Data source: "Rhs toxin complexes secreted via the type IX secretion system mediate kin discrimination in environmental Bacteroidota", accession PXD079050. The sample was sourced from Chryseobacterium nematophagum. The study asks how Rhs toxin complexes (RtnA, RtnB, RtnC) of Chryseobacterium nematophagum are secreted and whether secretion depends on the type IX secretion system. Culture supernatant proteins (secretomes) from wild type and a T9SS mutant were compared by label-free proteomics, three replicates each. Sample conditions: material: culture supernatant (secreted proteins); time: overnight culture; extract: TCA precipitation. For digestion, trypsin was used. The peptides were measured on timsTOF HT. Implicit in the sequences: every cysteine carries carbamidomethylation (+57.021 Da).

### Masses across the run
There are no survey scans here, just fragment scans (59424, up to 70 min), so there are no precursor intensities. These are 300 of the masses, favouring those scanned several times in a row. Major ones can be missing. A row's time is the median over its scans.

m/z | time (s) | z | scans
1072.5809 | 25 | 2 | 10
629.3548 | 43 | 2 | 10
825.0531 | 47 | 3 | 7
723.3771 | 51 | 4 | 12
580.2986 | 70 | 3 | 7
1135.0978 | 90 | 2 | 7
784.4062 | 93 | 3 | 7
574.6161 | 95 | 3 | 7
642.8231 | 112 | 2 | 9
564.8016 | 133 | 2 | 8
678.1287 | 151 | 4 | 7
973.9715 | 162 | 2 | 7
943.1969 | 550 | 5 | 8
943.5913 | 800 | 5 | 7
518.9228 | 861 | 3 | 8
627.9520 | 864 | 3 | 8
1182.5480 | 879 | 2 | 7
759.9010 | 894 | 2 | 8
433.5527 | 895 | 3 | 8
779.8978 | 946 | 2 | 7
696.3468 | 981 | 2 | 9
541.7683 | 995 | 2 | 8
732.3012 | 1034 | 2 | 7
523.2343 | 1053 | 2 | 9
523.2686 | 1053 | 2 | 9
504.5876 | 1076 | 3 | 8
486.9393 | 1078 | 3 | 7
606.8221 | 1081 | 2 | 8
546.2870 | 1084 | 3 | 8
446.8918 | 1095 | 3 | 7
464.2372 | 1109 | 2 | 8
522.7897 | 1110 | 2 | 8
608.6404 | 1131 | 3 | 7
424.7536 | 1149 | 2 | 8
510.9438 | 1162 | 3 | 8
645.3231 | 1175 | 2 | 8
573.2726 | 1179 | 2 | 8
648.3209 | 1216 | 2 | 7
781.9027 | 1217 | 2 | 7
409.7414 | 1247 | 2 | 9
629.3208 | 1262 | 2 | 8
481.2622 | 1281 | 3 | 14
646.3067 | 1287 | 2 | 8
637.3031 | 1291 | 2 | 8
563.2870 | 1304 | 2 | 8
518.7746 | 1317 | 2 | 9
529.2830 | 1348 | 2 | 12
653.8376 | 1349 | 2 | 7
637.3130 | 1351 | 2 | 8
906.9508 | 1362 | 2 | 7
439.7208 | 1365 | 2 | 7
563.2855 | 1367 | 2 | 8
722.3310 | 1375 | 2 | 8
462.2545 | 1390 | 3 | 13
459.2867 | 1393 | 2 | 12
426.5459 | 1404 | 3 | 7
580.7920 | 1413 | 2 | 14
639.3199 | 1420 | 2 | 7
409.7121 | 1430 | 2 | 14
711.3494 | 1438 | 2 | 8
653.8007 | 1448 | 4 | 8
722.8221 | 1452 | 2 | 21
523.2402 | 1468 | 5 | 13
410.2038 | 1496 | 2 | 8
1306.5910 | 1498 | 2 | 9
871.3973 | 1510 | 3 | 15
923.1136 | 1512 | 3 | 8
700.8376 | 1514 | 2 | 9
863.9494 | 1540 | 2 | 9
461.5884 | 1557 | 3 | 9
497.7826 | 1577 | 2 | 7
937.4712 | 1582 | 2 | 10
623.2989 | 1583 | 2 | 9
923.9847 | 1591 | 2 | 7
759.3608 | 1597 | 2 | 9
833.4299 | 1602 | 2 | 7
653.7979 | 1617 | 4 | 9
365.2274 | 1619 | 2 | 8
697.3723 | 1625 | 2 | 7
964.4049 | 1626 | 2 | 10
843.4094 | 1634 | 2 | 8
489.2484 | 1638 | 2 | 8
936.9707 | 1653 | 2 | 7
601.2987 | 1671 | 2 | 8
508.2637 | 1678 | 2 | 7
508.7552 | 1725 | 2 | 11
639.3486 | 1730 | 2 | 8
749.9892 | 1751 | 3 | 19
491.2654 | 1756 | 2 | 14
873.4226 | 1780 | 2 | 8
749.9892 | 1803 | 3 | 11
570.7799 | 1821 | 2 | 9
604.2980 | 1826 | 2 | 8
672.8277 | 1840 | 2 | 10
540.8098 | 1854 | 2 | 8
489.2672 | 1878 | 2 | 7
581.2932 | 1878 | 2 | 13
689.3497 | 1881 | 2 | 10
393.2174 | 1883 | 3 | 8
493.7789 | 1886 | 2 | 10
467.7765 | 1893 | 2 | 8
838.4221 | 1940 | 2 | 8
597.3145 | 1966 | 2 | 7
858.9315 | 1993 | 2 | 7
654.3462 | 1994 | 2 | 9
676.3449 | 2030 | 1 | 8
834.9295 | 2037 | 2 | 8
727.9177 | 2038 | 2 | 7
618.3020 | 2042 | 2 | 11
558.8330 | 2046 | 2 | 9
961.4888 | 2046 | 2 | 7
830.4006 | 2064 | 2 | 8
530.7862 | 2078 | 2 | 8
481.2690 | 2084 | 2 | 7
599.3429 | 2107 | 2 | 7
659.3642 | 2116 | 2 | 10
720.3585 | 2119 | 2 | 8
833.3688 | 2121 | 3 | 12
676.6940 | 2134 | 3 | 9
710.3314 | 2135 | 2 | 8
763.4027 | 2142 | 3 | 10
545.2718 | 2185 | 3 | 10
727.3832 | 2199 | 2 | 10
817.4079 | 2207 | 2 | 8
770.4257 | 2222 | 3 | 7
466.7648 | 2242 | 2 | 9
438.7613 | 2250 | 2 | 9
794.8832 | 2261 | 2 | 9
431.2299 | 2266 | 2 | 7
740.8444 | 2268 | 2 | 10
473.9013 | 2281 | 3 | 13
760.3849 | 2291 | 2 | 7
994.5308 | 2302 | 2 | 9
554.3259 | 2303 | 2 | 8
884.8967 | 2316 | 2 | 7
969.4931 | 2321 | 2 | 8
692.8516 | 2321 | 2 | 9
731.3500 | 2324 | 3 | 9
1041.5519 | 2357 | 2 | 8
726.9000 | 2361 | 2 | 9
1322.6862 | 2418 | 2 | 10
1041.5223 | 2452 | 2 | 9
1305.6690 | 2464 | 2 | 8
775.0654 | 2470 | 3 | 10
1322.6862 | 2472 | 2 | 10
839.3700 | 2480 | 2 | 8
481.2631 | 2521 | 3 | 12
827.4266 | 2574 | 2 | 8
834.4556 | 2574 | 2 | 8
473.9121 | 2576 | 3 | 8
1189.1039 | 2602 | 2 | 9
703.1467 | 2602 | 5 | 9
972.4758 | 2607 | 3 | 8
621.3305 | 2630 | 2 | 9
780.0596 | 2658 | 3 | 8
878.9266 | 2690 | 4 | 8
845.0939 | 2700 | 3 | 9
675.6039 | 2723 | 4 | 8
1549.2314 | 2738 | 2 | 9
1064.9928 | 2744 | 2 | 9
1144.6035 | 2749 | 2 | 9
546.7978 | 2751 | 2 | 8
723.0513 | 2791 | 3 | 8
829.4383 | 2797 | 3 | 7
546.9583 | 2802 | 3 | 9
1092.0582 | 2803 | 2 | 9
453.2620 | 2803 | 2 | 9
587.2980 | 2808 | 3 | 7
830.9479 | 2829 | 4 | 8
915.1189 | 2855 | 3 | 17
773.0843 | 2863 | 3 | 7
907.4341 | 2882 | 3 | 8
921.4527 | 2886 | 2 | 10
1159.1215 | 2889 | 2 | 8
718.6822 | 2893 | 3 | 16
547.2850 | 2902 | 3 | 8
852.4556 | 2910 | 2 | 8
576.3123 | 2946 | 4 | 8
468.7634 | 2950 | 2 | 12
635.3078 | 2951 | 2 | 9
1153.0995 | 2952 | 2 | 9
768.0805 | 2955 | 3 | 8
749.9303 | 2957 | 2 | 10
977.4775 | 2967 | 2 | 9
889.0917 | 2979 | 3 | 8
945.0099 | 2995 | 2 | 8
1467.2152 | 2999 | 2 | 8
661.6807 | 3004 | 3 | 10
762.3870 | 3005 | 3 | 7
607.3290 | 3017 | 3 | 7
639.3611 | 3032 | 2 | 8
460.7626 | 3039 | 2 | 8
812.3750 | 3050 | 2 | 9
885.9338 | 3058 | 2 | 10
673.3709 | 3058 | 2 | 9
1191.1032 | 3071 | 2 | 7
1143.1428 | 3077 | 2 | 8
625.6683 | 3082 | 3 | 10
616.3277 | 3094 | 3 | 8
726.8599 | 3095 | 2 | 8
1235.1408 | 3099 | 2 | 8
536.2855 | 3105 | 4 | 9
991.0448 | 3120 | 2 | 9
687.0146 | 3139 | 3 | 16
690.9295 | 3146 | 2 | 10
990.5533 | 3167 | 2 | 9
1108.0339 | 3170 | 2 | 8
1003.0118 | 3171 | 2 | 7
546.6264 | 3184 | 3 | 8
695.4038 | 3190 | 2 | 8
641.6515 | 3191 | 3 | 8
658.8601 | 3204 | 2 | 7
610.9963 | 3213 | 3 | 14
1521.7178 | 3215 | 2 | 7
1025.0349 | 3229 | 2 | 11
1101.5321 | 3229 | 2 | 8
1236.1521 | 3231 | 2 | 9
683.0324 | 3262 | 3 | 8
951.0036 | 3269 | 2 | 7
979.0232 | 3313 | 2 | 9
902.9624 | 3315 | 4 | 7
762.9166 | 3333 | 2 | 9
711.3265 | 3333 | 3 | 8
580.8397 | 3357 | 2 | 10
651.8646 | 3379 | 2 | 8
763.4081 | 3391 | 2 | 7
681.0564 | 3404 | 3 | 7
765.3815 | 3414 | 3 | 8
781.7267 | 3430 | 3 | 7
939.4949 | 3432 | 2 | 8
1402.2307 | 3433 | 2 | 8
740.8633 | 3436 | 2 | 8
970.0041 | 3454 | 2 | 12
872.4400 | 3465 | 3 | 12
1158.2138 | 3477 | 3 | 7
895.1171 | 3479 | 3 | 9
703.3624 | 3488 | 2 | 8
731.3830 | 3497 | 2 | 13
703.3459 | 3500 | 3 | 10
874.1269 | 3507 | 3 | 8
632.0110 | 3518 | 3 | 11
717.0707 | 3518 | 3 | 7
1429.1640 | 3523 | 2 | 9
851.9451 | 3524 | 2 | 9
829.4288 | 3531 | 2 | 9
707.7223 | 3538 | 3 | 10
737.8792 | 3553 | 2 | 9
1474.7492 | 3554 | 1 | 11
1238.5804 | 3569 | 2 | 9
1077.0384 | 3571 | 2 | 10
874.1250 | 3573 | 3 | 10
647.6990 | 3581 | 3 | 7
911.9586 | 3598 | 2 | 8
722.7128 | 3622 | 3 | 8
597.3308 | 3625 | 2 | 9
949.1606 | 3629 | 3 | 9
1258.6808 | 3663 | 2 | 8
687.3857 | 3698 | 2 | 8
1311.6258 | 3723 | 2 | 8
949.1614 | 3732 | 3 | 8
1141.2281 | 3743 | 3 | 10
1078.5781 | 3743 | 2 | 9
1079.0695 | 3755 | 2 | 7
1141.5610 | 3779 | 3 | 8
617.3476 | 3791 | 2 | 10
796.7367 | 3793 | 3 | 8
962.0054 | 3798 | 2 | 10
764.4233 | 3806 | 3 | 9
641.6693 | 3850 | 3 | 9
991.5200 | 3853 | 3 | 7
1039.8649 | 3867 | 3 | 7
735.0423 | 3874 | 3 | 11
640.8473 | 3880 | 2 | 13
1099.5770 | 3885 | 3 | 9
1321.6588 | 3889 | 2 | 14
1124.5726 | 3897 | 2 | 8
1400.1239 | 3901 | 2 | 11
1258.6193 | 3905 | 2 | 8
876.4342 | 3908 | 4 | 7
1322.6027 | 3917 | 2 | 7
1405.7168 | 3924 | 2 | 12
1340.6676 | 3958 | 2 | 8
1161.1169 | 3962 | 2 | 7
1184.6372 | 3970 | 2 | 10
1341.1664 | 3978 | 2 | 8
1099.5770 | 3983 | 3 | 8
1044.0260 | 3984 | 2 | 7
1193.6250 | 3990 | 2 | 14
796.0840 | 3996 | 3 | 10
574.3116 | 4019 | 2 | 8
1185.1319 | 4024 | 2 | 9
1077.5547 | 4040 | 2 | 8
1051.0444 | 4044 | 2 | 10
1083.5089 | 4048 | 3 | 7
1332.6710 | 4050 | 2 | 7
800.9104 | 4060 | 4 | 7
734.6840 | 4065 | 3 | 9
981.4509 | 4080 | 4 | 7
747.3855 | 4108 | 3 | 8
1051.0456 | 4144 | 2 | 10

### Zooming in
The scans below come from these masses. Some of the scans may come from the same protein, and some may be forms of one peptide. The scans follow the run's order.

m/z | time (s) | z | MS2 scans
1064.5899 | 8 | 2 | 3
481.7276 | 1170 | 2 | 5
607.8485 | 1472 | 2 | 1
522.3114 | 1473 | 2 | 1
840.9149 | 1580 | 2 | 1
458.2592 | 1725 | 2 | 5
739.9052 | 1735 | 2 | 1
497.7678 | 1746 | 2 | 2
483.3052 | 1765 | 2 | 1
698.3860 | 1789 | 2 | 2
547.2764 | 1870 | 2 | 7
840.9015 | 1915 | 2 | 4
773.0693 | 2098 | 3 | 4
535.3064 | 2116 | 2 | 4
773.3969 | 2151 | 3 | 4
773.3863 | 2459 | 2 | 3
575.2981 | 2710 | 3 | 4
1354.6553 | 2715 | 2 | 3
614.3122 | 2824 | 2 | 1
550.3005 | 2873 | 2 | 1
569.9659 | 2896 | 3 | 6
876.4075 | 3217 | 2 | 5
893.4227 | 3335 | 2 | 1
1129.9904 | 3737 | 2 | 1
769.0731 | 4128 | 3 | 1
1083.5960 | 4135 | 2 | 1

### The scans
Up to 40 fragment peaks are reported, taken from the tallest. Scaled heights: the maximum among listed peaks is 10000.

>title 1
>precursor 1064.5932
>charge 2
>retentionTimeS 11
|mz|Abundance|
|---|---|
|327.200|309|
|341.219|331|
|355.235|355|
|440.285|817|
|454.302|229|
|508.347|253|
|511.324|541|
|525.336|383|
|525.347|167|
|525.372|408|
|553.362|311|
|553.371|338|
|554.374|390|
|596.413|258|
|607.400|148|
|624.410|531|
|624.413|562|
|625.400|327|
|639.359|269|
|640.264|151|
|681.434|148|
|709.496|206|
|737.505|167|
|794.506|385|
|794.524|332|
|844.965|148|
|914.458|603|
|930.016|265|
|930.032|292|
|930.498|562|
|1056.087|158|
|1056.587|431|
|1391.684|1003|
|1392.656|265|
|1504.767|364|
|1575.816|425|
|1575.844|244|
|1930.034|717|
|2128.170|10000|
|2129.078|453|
Sequences that fit:
#1 VVALGIAIGSGYLFETDFKK	0.90
From: Ketol-acid reductoisomerase (ilvC, A0A3M7TIE6)
Ion assignments: 341.219 internal VALG | 355.235 internal ALGI | 440.285 b5 | 525.372 a6 | 553.371 b6 | 596.413 a7 | 624.410 b7 | 709.496 a8 | 737.505 b8 | 794.506 b9 | 914.458 y7 | 930.016 y17++ | 1056.087 parent-NH3++ | 1391.684 y12 | 1504.767 y13 | 1575.816 y14 | 1930.034 y18 | 2128.170 parent

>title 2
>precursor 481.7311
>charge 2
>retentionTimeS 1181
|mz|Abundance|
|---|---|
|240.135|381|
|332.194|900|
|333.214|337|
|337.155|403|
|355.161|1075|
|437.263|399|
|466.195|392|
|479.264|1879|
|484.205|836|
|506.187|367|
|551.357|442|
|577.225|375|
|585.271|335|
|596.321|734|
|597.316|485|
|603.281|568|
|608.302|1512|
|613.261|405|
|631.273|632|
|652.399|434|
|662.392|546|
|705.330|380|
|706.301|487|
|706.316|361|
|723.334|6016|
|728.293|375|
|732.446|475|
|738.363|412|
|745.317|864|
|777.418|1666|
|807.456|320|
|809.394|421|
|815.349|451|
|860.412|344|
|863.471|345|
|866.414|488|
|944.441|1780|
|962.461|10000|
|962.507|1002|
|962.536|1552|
Sequences that fit:
#1 (pyro)-QKDEFNAK	0.99
From: Dipeptidyl-peptidase (D1632_02590, A0A3M7LFP6)
Ion assignments: 240.135 b2 | 332.194 y3 | 337.155 b3-H2O | 355.161 b3 | 466.195 b4-H2O | 479.264 y4 | 484.205 b4 | 506.187 internal DEFN | 603.281 a5 | 608.302 y5 | 613.261 b5-H2O | 631.273 b5 | 705.330 y6-H2O | 706.301 y6-NH3 | 723.334 y6 | 728.293 b6-NH3 | 745.317 b6 | 962.461 parent

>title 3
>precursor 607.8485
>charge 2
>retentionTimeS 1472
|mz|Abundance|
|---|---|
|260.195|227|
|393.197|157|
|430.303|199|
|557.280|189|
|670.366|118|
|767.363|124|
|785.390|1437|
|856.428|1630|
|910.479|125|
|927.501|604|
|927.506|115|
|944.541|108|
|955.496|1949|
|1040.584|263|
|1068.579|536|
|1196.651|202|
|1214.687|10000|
Sequences that fit:
#1 NRQGTIDAVIK	0.99
From: Dipeptidyl-peptidase (D1632_02590, A0A3M7LFP6)
Ion assignments: 260.195 y2 | 393.197 b7++ | 430.303 y4 | 557.280 b5 | 670.366 b6 | 785.390 b7 | 856.428 b8 | 927.501 a9 | 927.506 y9-NH3 | 944.541 y9 | 955.496 b9 | 1040.584 a10 | 1068.579 b10 | 1214.687 parent

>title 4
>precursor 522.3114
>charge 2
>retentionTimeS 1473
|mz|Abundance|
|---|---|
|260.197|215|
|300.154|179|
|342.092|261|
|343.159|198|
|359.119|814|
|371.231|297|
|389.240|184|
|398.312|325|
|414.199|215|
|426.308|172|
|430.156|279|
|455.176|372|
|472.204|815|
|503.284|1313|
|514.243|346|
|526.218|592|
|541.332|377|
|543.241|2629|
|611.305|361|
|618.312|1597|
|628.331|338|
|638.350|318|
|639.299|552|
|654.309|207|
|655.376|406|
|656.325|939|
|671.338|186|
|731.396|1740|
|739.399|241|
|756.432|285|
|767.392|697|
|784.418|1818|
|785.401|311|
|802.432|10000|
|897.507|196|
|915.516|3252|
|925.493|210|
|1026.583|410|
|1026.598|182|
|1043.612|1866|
Sequences that fit:
#1 KIAIDNEIK	0.99
From: Dipeptidyl-peptidase (D1632_02590, A0A3M7LFP6)
Ion assignments: 260.197 y2 | 300.154 internal AID | 343.159 internal IDN | 359.119 internal DNE | 371.231 y3-H2O | 389.240 y3 | 398.312 a4 | 414.199 internal AIDN | 426.308 b4 | 472.204 internal IDNE | 503.284 y4 | 541.332 b5 | 618.312 y5 | 638.350 b6-NH3 | 655.376 b6 | 731.396 y6 | 767.392 b7-NH3 | 784.418 b7 | 785.401 y7-NH3 | 802.432 y7 | 897.507 b8 | 915.516 y8 | 1043.612 parent

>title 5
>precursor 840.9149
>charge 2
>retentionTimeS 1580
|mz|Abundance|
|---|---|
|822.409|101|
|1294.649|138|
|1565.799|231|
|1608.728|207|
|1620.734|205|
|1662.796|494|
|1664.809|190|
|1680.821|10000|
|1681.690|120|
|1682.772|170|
Sequences that fit:
#1 N(deam)GTITDKQNIEAGYR	0.55
From: Dipeptidyl-peptidase (D1632_02590, A0A3M7LFP6), if the peptide is right
Ion assignments: 822.409 y7 | 1294.649 y11 | 1565.799 y14 | 1680.821 parent

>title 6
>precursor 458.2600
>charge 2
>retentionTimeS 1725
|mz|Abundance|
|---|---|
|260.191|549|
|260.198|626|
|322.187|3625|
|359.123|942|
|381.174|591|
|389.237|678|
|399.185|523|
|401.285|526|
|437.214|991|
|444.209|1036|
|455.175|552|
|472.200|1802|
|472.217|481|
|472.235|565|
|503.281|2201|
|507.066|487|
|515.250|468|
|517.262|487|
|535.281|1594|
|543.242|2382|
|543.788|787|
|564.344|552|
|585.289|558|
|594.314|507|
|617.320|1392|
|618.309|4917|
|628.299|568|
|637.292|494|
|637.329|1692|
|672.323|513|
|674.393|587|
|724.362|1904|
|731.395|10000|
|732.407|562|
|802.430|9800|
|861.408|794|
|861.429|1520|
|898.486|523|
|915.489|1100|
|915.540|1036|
Against scan 4, this peptide measures about 128.10 Da lighter. Shared peaks include that scan's y2, y3, y4, y5, y6 and y7.
Sequences that fit:
#1 IAIDNEIK	0.98
From: Dipeptidyl-peptidase (D1632_02590, A0A3M7LFP6)
Ion assignments: 260.198 y2 | 389.237 y3 | 472.200 internal IDNE | 503.281 y4 | 618.309 y5 | 731.395 y6 | 802.430 y7

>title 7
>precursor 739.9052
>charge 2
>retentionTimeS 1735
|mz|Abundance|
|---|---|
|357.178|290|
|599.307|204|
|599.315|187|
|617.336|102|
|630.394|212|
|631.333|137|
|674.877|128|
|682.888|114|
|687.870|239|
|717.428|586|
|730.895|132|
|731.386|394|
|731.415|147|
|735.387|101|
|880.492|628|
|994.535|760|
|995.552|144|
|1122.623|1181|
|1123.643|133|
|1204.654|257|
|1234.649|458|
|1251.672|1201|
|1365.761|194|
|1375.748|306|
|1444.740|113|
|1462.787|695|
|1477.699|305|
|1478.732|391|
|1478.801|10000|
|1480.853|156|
Sequences that fit:
#1 NIEKNYSTQLLR	0.99
From: Dipeptidyl-peptidase (D1632_02590, A0A3M7LFP6)
Ion assignments: 357.178 b3 | 599.315 b5 | 617.336 y10-H2O++ | 630.394 y5 | 682.888 y11++ | 717.428 y6 | 730.895 parent-H2O++ | 731.386 parent-NH3++ | 880.492 y7 | 994.535 y8 | 1122.623 y9 | 1234.649 y10-NH3 | 1251.672 y10 | 1478.801 parent

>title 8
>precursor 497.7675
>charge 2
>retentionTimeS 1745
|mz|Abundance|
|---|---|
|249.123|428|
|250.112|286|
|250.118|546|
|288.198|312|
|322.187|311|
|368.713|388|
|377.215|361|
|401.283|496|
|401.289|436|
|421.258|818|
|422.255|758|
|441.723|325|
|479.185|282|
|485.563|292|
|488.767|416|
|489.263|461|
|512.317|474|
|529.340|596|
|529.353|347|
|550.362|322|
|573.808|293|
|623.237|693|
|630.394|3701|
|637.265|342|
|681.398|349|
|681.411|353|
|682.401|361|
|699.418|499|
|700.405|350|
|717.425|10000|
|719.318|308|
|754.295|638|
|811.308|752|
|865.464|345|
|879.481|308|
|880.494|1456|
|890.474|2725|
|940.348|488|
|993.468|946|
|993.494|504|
Against scan 7, this peptide measures about 484.28 Da lighter. The peaks in common include scan 7's y5, y6 and y7.
Sequences that fit:
#1 NYSTQLLR	0.99
From: Dipeptidyl-peptidase (D1632_02590, A0A3M7LFP6)
Ion assignments: 250.118 a2 | 288.198 y2 | 401.289 y3 | 488.767 parent-H2O++ | 489.263 parent-NH3++ | 512.317 y4-NH3 | 529.340 y4 | 630.394 y5 | 699.418 y6-H2O | 700.405 y6-NH3 | 717.425 y6 | 880.494 y7

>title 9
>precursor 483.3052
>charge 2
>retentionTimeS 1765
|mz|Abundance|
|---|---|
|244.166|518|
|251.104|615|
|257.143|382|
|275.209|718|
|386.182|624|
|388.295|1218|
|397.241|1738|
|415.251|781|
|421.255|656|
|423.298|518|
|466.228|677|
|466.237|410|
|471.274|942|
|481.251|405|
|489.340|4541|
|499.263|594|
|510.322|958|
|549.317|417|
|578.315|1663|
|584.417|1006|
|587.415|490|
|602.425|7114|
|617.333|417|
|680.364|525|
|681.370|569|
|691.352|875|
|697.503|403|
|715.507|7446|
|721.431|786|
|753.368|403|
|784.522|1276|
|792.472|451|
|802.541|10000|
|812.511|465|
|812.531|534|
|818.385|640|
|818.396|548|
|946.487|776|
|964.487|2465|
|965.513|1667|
Sequences that fit:
#1 YSILTIKK	0.99
From: Class I SAM-dependent methyltransferase (D1632_13120, A0A3M7L938)
Ion assignments: 251.104 b2 | 275.209 y2 | 388.295 y3 | 489.340 y4 | 578.315 b5 | 584.417 y5-H2O | 602.425 y5 | 697.503 y6-H2O | 715.507 y6 | 784.522 y7-H2O | 802.541 y7

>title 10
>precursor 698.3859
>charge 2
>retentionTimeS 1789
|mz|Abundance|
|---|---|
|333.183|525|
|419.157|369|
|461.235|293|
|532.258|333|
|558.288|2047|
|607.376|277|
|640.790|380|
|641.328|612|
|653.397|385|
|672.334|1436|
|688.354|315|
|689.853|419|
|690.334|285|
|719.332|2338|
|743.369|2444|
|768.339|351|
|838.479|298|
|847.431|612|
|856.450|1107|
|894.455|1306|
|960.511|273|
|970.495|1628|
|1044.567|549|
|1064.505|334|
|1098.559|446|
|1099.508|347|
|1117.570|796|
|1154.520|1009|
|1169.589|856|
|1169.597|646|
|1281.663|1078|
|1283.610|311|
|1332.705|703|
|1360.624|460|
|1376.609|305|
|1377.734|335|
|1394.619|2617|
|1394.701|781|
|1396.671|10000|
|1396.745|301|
Sequences that fit:
#1 LLAQNLANPQGEK	0.99
From: Class I SAM-dependent methyltransferase (D1632_13120, A0A3M7L938)
Ion assignments: 461.235 y4 | 558.288 y5 | 653.397 b6 | 672.334 y6 | 743.369 y7 | 838.479 b8 | 856.450 y8 | 970.495 y9 | 1098.559 y10 | 1169.589 y11

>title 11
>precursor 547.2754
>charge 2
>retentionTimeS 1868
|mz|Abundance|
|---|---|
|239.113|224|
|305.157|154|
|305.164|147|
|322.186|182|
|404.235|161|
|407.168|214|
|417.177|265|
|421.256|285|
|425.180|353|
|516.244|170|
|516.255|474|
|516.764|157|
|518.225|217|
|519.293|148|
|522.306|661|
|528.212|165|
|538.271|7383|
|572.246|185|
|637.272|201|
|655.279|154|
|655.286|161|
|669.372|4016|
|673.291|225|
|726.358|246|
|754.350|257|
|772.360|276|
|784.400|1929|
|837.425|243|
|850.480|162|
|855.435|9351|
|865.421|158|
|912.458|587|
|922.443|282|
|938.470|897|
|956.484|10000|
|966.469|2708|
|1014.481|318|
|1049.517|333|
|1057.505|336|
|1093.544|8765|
Sequences that fit:
#1 HTADFTVFR	0.99
From: Dipeptidyl-peptidase (D1632_02590, A0A3M7LFP6)
Ion assignments: 239.113 b2 | 305.164 y2-NH3 | 322.186 y2 | 404.235 y3-NH3 | 407.168 b4-H2O | 421.256 y3 | 425.180 b4 | 522.306 y4 | 538.271 parent-H2O++ | 572.246 b5 | 655.286 b6-H2O | 669.372 y5 | 673.291 b6 | 754.350 b7-H2O | 772.360 b7 | 784.400 y6 | 837.425 y7-H2O | 855.435 y7 | 938.470 y8-H2O | 956.484 y8 | 1093.544 parent

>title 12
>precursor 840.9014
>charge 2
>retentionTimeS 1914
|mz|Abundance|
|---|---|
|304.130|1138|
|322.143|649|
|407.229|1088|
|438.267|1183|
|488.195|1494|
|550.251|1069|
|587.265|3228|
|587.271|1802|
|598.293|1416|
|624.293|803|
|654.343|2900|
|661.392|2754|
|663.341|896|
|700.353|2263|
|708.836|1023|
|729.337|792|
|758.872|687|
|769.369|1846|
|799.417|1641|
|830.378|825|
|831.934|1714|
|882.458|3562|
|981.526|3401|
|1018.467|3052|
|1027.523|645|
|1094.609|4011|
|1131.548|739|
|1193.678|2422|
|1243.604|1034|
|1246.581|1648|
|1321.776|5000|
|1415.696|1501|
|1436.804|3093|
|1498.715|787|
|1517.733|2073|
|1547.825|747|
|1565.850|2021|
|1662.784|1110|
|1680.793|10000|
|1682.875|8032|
Sequences that fit:
#1 YTGIDISTTMHNEAK	0.99
From: Class I SAM-dependent methyltransferase (D1632_13120, A0A3M7L938)
Ion assignments: 304.130 b3-H2O | 322.143 b3 | 550.251 b5 | 598.293 y5 | 663.341 b6 | 708.836 y13++ | 729.337 y6 | 830.378 y7 | 1018.467 y9 | 1131.548 y10 | 1246.581 y11 | 1517.733 y14 | 1680.793 parent

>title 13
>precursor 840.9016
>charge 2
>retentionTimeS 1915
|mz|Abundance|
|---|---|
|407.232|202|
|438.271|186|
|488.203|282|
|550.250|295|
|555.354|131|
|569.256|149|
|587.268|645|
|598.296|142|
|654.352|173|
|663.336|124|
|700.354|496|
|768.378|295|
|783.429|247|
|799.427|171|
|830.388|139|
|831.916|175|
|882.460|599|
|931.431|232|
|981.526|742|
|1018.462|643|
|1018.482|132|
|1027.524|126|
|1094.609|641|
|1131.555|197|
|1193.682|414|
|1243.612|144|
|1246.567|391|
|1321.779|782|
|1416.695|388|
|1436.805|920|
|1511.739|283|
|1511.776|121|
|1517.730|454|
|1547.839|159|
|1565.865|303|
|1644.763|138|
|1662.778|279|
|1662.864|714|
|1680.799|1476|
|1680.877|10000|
Same precursor as scan 12 and at about the same time. Shared peaks include scan 12's b5, b6, y5, y7, y9, y10, y11 and y14.
Sequences that fit:
#1 YTGIDISTTMHNEAK	0.90
From: Class I SAM-dependent methyltransferase (D1632_13120, A0A3M7L938)
Ion assignments: 550.250 b5 | 598.296 y5 | 663.336 b6 | 830.388 y7 | 931.431 y8 | 1018.462 y9 | 1131.555 y10 | 1246.567 y11 | 1416.695 y13 | 1517.730 y14 | 1680.799 parent

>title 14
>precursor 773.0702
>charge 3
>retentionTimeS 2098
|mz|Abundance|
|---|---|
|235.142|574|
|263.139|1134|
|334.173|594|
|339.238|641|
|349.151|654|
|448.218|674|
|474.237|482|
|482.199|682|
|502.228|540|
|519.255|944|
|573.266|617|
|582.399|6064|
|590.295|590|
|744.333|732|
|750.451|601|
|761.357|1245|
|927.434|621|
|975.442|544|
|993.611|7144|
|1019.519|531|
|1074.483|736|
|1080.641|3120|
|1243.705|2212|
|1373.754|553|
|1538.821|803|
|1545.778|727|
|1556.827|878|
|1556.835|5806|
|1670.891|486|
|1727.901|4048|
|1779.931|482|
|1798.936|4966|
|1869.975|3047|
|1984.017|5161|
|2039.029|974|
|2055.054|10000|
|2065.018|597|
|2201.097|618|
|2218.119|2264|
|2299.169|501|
Sequences that fit:
#1 VYANAAGNPSEYSPSNIPLKPK	0.99
From: Dipeptidyl-peptidase (D1632_02590, A0A3M7LFP6)
Ion assignments: 235.142 a2 | 263.139 b2 | 334.173 b3 | 339.238 internal PLK | 349.151 internal YAN | 448.218 b4 | 502.228 b5-NH3 | 519.255 b5 | 573.266 b6-NH3 | 582.399 y5 | 590.295 b6 | 744.333 b8-NH3 | 761.357 b8 | 927.434 b10-H2O | 993.611 y9 | 1019.519 y20-NH3++ | 1074.483 b11 | 1080.641 y10 | 1243.705 y11 | 1538.821 y14-H2O | 1556.835 y14 | 1670.891 y15 | 1727.901 y16 | 1798.936 y17 | 1869.975 y18 | 1984.017 y19 | 2055.054 y20 | 2201.097 y21-NH3 | 2218.119 y21

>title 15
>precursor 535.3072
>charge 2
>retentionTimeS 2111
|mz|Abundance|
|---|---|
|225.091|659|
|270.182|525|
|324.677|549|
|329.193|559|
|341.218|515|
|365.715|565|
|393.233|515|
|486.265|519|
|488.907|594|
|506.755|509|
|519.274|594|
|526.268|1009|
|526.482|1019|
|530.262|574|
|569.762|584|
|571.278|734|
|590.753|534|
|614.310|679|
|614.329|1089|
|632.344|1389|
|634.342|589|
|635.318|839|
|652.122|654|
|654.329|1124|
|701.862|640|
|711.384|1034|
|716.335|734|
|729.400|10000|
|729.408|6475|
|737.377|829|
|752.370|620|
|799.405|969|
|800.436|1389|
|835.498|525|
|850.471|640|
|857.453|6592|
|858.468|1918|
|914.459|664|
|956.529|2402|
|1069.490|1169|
Sequences that fit:
#1 LVGAPPMSLGK	0.99
From: Dipeptidyl-peptidase (D1632_02590, A0A3M7LFP6)
Ion assignments: 270.182 b3 | 341.218 b4 | 526.268 internal PPMSL | 614.329 y6-H2O | 632.344 y6 | 711.384 y7-H2O | 729.400 y7 | 800.436 y8 | 857.453 y9 | 956.529 y10

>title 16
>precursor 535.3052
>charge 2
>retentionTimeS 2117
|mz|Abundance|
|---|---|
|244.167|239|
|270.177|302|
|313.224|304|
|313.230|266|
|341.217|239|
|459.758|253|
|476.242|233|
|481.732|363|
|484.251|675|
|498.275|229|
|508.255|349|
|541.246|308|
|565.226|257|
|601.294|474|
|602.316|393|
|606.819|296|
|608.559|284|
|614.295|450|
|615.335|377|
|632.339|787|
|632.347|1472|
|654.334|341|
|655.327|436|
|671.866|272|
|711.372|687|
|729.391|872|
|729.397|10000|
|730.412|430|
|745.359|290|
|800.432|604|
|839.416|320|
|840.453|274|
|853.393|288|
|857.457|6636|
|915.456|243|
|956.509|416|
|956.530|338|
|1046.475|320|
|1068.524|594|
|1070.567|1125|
Same precursor as scan 15 and at about the same time. The peaks in common include that scan's b3, b4, y6, y7, y8, y9 and y10.
Sequences that fit:
#1 LVGAPPMSLGK	0.99
From: Dipeptidyl-peptidase (D1632_02590, A0A3M7LFP6)
Ion assignments: 270.177 b3 | 313.224 a4 | 341.217 b4 | 632.347 y6 | 711.372 y7-H2O | 729.397 y7 | 800.432 y8 | 857.457 y9 | 956.530 y10

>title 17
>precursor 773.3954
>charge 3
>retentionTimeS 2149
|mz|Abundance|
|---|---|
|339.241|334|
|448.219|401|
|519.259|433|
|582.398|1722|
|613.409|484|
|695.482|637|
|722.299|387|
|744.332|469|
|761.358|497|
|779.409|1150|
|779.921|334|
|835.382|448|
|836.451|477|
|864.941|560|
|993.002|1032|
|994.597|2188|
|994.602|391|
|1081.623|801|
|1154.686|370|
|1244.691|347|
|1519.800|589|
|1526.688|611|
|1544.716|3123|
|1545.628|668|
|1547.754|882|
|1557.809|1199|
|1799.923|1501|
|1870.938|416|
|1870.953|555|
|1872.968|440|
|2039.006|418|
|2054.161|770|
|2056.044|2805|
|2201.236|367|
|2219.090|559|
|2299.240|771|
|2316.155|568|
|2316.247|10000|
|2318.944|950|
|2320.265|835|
Compared with scan 14, the neutral mass is about 0.98 Da heavier. Recurring here: scan 14's b4, b5, b8 and y5. Moved by the same mass: that scan's y9 to 994.597, y10 to 1081.623, y11 to 1244.691, y14 to 1557.809, y17 to 1799.923.
Sequences that fit:
#1 VYANAAGNPSEYSPSN(deam)IPLKPK	0.95
From: Dipeptidyl-peptidase (D1632_02590, A0A3M7LFP6)
Ion assignments: 339.241 internal PLK | 448.219 b4 | 519.259 b5 | 582.398 y5 | 695.482 y6 | 744.332 b8-NH3 | 761.358 b8 | 779.409 y14++ | 864.941 y16++ | 993.002 y19++ | 994.597 y9 | 1081.623 y10 | 1244.691 y11 | 1557.809 y14 | 1799.923 y17 | 1870.953 y18 | 2039.006 y20-NH3 | 2056.044 y20 | 2219.090 y21

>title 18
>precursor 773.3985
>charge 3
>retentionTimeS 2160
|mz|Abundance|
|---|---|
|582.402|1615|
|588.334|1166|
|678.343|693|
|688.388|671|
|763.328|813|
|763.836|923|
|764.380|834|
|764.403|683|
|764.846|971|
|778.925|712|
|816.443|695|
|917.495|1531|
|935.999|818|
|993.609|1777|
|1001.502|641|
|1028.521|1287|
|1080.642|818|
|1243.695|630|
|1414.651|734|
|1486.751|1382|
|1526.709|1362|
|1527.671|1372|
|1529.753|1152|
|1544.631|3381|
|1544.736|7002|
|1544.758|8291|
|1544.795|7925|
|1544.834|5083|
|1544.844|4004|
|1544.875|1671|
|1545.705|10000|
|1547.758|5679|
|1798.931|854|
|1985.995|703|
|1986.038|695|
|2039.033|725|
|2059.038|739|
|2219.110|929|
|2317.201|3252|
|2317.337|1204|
Against scan 14, the neutral mass is about 0.98 Da heavier. Shared peaks include scan 14's y5, y9, y10, y11 and y17. Moved by the same mass: scan 14's y21 to 2219.110.
Sequences that fit:
#1 VYAN(deam)AAGNPSEYSPSNIPLKPK	0.65
#2 VYANAAGN(deam)PSEYSPSNIPLKPK	0.20
From: Dipeptidyl-peptidase (D1632_02590, A0A3M7LFP6)
Ion assignments (best match): 582.402 y5 | 778.925 y14++ | 993.609 y9 | 1028.521 y20++ | 1080.642 y10 | 1243.695 y11 | 1798.931 y17 | 2039.033 y20-NH3 | 2219.110 y21

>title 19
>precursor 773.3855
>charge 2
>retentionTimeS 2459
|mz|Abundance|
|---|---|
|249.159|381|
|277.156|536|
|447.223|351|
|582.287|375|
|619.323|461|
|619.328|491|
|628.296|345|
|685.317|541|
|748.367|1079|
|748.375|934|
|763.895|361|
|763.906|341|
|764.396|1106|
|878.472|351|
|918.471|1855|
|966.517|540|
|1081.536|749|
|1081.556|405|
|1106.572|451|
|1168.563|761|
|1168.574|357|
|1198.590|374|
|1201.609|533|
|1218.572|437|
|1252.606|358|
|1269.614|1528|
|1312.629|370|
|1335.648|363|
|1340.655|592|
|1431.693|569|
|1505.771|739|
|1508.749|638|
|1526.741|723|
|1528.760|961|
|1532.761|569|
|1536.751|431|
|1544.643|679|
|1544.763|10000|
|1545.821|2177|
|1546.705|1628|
Sequences that fit:
#1 YLTSYGIEQMVNK	0.99
From: Dipeptidyl-peptidase (D1632_02590, A0A3M7LFP6)
Ion assignments: 249.159 a2 | 277.156 b2 | 447.223 b4-H2O | 619.323 y5 | 628.296 b5 | 685.317 b6 | 748.367 y6 | 918.471 y8 | 1081.536 y9 | 1168.563 y10 | 1269.614 y11

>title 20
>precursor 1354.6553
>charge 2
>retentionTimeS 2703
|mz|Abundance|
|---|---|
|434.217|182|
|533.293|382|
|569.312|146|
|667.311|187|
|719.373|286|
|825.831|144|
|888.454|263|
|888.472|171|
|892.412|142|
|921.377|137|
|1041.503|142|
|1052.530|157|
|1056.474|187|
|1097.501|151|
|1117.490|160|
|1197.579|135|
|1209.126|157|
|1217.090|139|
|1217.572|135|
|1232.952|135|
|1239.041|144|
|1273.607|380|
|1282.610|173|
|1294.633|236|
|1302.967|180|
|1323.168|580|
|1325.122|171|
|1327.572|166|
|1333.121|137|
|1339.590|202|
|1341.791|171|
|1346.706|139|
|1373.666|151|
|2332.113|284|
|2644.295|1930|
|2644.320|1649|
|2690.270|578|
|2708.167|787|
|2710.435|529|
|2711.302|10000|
Sequences that fit:
#1 YLTSYGIEQM(ox)VNKDYPAWVEASK	0.60
From: Dipeptidyl-peptidase (D1632_02590, A0A3M7LFP6), if the peptide is right
Ion assignments: 434.217 y4 | 533.293 y5 | 667.311 b6-H2O | 719.373 y6

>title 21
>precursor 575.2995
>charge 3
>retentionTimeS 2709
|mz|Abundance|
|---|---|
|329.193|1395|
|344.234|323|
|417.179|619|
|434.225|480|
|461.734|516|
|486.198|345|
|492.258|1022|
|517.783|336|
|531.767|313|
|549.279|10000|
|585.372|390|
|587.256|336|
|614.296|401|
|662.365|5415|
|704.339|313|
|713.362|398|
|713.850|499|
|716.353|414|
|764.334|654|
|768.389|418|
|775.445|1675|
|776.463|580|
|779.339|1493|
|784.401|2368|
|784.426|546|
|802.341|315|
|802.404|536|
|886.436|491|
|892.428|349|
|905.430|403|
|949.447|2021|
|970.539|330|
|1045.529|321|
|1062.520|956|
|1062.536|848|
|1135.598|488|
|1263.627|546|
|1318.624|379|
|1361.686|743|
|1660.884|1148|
Sequences that fit:
#1 GIKPGDFSM(ox)ILGYPGR	0.90
From: Dipeptidyl-peptidase (D1632_02590, A0A3M7LFP6)
Ion assignments: 329.193 y3 | 417.179 internal PGDF | 492.258 y4 | 531.767 b10++ | 549.279 y5 | 662.365 y6 | 704.339 y13-H2O++ | 768.389 y14-H2O++ | 775.445 y7 | 784.401 b8-H2O | 802.404 b8 | 949.447 b9 | 1062.536 b10 | 1361.686 y13-CH4SO

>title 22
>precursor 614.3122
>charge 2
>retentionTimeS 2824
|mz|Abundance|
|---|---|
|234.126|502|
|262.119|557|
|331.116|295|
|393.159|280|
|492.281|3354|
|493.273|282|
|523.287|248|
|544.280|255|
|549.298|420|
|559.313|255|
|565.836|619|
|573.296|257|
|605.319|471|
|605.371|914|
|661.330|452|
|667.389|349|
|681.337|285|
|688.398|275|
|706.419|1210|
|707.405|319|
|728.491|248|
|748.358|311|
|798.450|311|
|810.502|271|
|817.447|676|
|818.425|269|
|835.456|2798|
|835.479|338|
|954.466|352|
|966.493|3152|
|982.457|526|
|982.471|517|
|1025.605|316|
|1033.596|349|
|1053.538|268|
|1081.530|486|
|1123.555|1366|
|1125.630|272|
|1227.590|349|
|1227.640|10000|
Sequences that fit:
#1 NFMETLPFTK	0.99
From: Class I SAM-dependent methyltransferase (D1632_13120, A0A3M7L938)
Ion assignments: 234.126 a2 | 262.119 b2 | 393.159 b3 | 492.281 y4 | 605.371 y5 | 688.398 y6-H2O | 706.419 y6 | 817.447 y7-H2O | 818.425 y7-NH3 | 835.456 y7 | 966.493 y8

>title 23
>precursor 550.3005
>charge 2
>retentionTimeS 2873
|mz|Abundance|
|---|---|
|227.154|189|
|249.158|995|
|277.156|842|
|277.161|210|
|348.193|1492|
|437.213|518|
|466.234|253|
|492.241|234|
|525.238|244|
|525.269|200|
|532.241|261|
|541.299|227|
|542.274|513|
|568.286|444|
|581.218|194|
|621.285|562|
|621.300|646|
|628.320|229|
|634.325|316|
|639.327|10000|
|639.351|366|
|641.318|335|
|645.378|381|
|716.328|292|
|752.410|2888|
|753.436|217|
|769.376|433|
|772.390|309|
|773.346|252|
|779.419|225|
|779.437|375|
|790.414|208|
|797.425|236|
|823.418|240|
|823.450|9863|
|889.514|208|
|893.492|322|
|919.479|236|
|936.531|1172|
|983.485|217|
Sequences that fit:
#1 YLALPFGYR	0.99
From: Imm33-like domain-containing protein (D1632_14105, A0A3M7L925)
Ion assignments: 249.158 a2 | 277.156 b2 | 348.193 b3 | 541.299 parent-H2O++ | 542.274 y4 | 639.327 y5 | 752.410 y6 | 823.450 y7 | 936.531 y8

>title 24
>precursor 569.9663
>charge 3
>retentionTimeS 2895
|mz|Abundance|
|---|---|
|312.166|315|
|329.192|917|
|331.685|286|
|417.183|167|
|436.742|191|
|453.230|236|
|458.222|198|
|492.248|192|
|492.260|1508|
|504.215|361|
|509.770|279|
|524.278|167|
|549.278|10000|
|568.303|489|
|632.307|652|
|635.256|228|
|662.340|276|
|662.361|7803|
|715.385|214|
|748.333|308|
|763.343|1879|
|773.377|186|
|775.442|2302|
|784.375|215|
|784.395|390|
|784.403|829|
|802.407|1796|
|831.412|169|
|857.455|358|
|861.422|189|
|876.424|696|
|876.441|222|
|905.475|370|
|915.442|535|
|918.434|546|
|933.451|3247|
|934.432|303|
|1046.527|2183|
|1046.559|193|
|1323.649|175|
Compared with scan 21, this peptide measures about 16.00 Da lighter. Recurring here: scan 21's b8, y3, y4, y5, y6 and y7. Shifted by that mass: that scan's b9 to 933.451, b10 to 1046.527.
Sequences that fit:
#1 GIKPGDFSMILGYPGR	0.99
From: Dipeptidyl-peptidase (D1632_02590, A0A3M7LFP6)
Ion assignments: 312.166 y3-NH3 | 329.192 y3 | 331.685 y6++ | 458.222 b9-H2O++ | 492.260 y4 | 549.278 y5 | 568.303 b6 | 662.361 y6 | 715.385 b7 | 775.442 y7 | 784.395 b8-H2O | 802.407 b8 | 915.442 b9-H2O | 933.451 b9 | 1046.527 b10

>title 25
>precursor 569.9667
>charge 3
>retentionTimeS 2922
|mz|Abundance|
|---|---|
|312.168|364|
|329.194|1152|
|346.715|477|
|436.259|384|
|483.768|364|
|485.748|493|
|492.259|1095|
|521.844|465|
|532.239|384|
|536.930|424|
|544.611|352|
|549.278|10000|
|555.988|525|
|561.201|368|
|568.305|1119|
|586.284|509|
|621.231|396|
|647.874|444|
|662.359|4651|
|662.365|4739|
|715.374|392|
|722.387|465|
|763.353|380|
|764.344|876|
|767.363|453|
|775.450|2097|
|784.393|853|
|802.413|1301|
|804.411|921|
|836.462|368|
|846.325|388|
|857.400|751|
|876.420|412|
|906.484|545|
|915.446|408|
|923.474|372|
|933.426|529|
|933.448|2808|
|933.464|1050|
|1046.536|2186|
Same precursor as scan 24 and at about the same time. Shared peaks include that scan's b8, b9, b10, y3, y4, y5, y6 and y7.
Sequences that fit:
#1 GIKPGDFSMILGYPGR	0.99
From: Dipeptidyl-peptidase (D1632_02590, A0A3M7LFP6)
Ion assignments: 312.168 y3-NH3 | 329.194 y3 | 436.259 b5-NH3 | 492.259 y4 | 549.278 y5 | 568.305 b6 | 662.359 y6 | 715.374 b7 | 775.450 y7 | 784.393 b8-H2O | 802.413 b8 | 906.484 y8 | 915.446 b9-H2O | 933.448 b9 | 1046.536 b10

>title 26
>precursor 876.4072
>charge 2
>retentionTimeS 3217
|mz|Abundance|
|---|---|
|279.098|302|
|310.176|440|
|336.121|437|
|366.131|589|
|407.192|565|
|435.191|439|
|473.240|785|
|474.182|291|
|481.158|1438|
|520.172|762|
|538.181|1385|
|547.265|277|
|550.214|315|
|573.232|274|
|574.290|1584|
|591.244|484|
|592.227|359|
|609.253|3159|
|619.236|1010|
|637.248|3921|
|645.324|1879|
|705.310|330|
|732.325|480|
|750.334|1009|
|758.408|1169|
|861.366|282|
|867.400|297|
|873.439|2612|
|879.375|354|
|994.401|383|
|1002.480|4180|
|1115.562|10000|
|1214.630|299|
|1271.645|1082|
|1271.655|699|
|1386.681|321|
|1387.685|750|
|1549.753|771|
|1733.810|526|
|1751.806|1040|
Sequences that fit:
#1 SDYDGVLEDIATYYK	0.99
From: Dipeptidyl-peptidase (D1632_02590, A0A3M7LFP6)
Ion assignments: 279.098 internal DY | 310.176 y2 | 336.121 internal YDG | 366.131 b3 | 435.191 internal YDGV | 473.240 y3 | 481.158 b4 | 520.172 b5-H2O | 538.181 b5 | 574.290 y4 | 609.253 a6 | 619.236 b6-H2O | 637.248 b6 | 645.324 y5 | 732.325 b7-H2O | 750.334 b7 | 758.408 y6 | 861.366 b8-H2O | 867.400 parent-H2O++ | 873.439 y7 | 879.375 b8 | 994.401 b9 | 1002.480 y8 | 1115.562 y9 | 1214.630 y10 | 1271.655 y11 | 1386.681 y12 | 1549.753 y13 | 1751.806 parent

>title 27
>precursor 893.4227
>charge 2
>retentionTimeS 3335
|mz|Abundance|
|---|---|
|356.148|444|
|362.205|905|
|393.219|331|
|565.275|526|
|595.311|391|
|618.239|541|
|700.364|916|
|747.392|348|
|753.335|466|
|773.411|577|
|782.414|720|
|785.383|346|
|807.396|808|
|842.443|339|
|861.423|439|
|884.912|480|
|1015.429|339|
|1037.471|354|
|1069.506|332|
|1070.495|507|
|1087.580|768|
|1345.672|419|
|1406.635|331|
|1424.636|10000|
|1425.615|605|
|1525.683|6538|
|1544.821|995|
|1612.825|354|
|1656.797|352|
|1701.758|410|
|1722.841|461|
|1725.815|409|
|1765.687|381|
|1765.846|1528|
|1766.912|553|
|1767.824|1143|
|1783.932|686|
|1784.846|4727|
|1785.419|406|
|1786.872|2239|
Sequences that fit:
#1 FITPEEFDELGDFAR	0.90
From: Lipoyl synthase (lipA, A0A3M7L7M3)
Ion assignments: 356.148 internal PEE | 362.205 b3 | 393.219 y3 | 565.275 y5 | 618.239 internal PEEFD | 807.396 y7 | 884.912 parent-NH3++ | 1069.506 y9 | 1406.635 y12-H2O | 1424.636 y12 | 1525.683 y13

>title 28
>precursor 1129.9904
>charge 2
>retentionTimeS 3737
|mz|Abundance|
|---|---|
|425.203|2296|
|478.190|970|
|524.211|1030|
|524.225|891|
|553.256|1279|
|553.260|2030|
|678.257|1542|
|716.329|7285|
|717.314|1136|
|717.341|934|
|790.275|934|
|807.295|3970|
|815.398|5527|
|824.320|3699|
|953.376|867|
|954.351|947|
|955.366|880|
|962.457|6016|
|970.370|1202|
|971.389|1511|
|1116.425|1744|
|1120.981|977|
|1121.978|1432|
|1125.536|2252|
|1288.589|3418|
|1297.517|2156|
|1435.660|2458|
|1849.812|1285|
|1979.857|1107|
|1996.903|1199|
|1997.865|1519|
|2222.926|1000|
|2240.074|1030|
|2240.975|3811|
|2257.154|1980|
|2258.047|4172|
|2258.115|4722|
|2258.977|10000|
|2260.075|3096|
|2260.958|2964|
Sequences that fit:
#1 DFFNGNEFYYFVYQDYK	0.99
From: Dipeptidyl-peptidase (D1632_02590, A0A3M7LFP6)
Ion assignments: 425.203 y3 | 524.211 b4 | 553.260 y4 | 678.257 b6-NH3 | 716.329 y5 | 807.295 b7-NH3 | 815.398 y6 | 824.320 b7 | 953.376 b8-H2O | 954.351 b8-NH3 | 962.457 y7 | 971.389 b8 | 1116.425 b9-H2O | 1120.981 parent-H2O++ | 1125.536 y8 | 1288.589 y9 | 1297.517 b10 | 1435.660 y10 | 1849.812 y14 | 1979.857 y15-NH3 | 1996.903 y15 | 2258.977 parent

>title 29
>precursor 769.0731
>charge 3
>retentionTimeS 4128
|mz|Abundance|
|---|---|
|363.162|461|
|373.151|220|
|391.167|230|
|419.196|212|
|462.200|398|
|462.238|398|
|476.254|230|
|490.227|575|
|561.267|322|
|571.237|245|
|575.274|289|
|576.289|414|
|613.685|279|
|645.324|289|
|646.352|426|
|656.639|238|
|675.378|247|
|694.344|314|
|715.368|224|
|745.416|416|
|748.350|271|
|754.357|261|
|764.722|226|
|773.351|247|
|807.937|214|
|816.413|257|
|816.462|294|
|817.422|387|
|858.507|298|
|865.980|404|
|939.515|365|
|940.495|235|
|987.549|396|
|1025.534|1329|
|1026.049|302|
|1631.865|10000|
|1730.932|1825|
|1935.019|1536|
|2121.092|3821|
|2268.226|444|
Sequences that fit:
#1 AIADGFVPGETLFEIEEALKR	0.90
From: Ketol-acid reductoisomerase (ilvC, A0A3M7TIE6)
Ion assignments: 419.196 internal DGFV | 575.274 b6 | 645.324 internal PGETLF | 745.416 y6 | 807.937 y14-NH3++ | 858.507 y7 | 865.980 y15++ | 939.515 y16++ | 987.549 y8 | 1025.534 y18++ | 1631.865 y14 | 1730.932 y15 | 1935.019 y17 | 2121.092 y19

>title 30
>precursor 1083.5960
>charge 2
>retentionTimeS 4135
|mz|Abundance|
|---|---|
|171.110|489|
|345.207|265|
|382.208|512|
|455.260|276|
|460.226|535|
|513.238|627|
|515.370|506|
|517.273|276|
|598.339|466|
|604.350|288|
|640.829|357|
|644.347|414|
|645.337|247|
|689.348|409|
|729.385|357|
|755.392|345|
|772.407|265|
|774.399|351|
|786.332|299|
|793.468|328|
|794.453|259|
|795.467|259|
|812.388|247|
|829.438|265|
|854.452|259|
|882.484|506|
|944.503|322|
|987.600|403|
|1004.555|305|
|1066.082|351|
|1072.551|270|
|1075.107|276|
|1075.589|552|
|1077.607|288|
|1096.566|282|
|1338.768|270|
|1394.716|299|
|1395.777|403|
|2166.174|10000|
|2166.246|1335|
Sequences that fit:
#1 GTLMGAIQGIFAAQYEVLRK	0.90
From: Ketol-acid reductoisomerase (ilvC, A0A3M7TIE6)
Ion assignments: 460.226 b5 | 515.370 y4 | 644.347 b7 | 755.392 b8-NH3 | 772.407 b8 | 812.388 b9-NH3 | 829.438 b9 | 882.484 y16++ | 1004.555 y18++ | 1072.551 b11-NH3 | 1077.607 y9 | 2166.174 parent

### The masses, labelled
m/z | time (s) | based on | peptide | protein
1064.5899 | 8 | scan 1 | VVALGIAIGSGYLFETDFKK | ilvC
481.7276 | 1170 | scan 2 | (pyro)-QKDEFNAK | Dipeptidyl-peptidase (A0A3M7LFP6)
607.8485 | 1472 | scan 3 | NRQGTIDAVIK | Dipeptidyl-peptidase (A0A3M7LFP6)
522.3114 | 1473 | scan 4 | KIAIDNEIK | Dipeptidyl-peptidase (A0A3M7LFP6)
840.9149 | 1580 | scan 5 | N(deam)GTITDKQNIEAGYR (uncertain) | Dipeptidyl-peptidase (A0A3M7LFP6), if the peptide is right
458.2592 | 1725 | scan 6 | IAIDNEIK | Dipeptidyl-peptidase (A0A3M7LFP6)
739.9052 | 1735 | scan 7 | NIEKNYSTQLLR | Dipeptidyl-peptidase (A0A3M7LFP6)
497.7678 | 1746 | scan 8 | NYSTQLLR | Dipeptidyl-peptidase (A0A3M7LFP6)
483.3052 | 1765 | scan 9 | YSILTIKK | Class I SAM-dependent methyltransferase (A0A3M7L938)
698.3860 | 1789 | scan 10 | LLAQNLANPQGEK | Class I SAM-dependent methyltransferase (A0A3M7L938)
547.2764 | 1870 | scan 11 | HTADFTVFR | Dipeptidyl-peptidase (A0A3M7LFP6)
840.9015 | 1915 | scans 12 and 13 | YTGIDISTTMHNEAK | Class I SAM-dependent methyltransferase (A0A3M7L938)
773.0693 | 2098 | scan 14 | VYANAAGNPSEYSPSNIPLKPK | Dipeptidyl-peptidase (A0A3M7LFP6)
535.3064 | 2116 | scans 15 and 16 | LVGAPPMSLGK | Dipeptidyl-peptidase (A0A3M7LFP6)
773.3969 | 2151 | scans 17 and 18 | VYANAAGNPSEYSPSN(deam)IPLKPK | Dipeptidyl-peptidase (A0A3M7LFP6)
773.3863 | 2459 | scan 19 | YLTSYGIEQMVNK | Dipeptidyl-peptidase (A0A3M7LFP6)
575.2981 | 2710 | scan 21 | GIKPGDFSM(ox)ILGYPGR | Dipeptidyl-peptidase (A0A3M7LFP6)
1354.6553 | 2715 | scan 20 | YLTSYGIEQM(ox)VNKDYPAWVEASK (uncertain) | Dipeptidyl-peptidase (A0A3M7LFP6), if the peptide is right
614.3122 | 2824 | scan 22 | NFMETLPFTK | Class I SAM-dependent methyltransferase (A0A3M7L938)
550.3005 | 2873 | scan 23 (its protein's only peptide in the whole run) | YLALPFGYR | Imm33-like domain-containing protein (A0A3M7L925) (rests on one peptide)
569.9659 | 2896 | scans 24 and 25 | GIKPGDFSMILGYPGR | Dipeptidyl-peptidase (A0A3M7LFP6)
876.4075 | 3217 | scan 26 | SDYDGVLEDIATYYK | Dipeptidyl-peptidase (A0A3M7LFP6)
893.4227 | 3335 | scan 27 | FITPEEFDELGDFAR | lipA
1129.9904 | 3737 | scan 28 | DFFNGNEFYYFVYQDYK | Dipeptidyl-peptidase (A0A3M7LFP6)
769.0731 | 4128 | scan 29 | AIADGFVPGETLFEIEEALKR | ilvC
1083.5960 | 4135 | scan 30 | GTLMGAIQGIFAAQYEVLRK | ilvC

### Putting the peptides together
- Scans 1, 29 and 30: 3 peptides of Ketol-acid reductoisomerase (ilvC, A0A3M7TIE6). These scans cover residues 70-90, 184-203 and 214-233 of its 348 residues.
- Scans 2, 3, 4, 6, 7, 8, 11, 14, 15, 16, 17, 18, 19, 21, 24, 25, 26 and 28: 13 peptides of Dipeptidyl-peptidase (D1632_02590, A0A3M7LFP6). These scans cover residues 110-117, 148-156, 174-190, 194-204, 217-247, 256-271, 275-287, 330-340, 362-376 and 382-393 of its 733 residues. Scans 5 and 20 may belong here too.
- Scans 9, 10, 12, 13 and 22: 4 peptides of Class I SAM-dependent methyltransferase (D1632_13120, A0A3M7L938). These scans cover residues 10-22, 76-90, 157-166 and 211-218 of its 218 residues.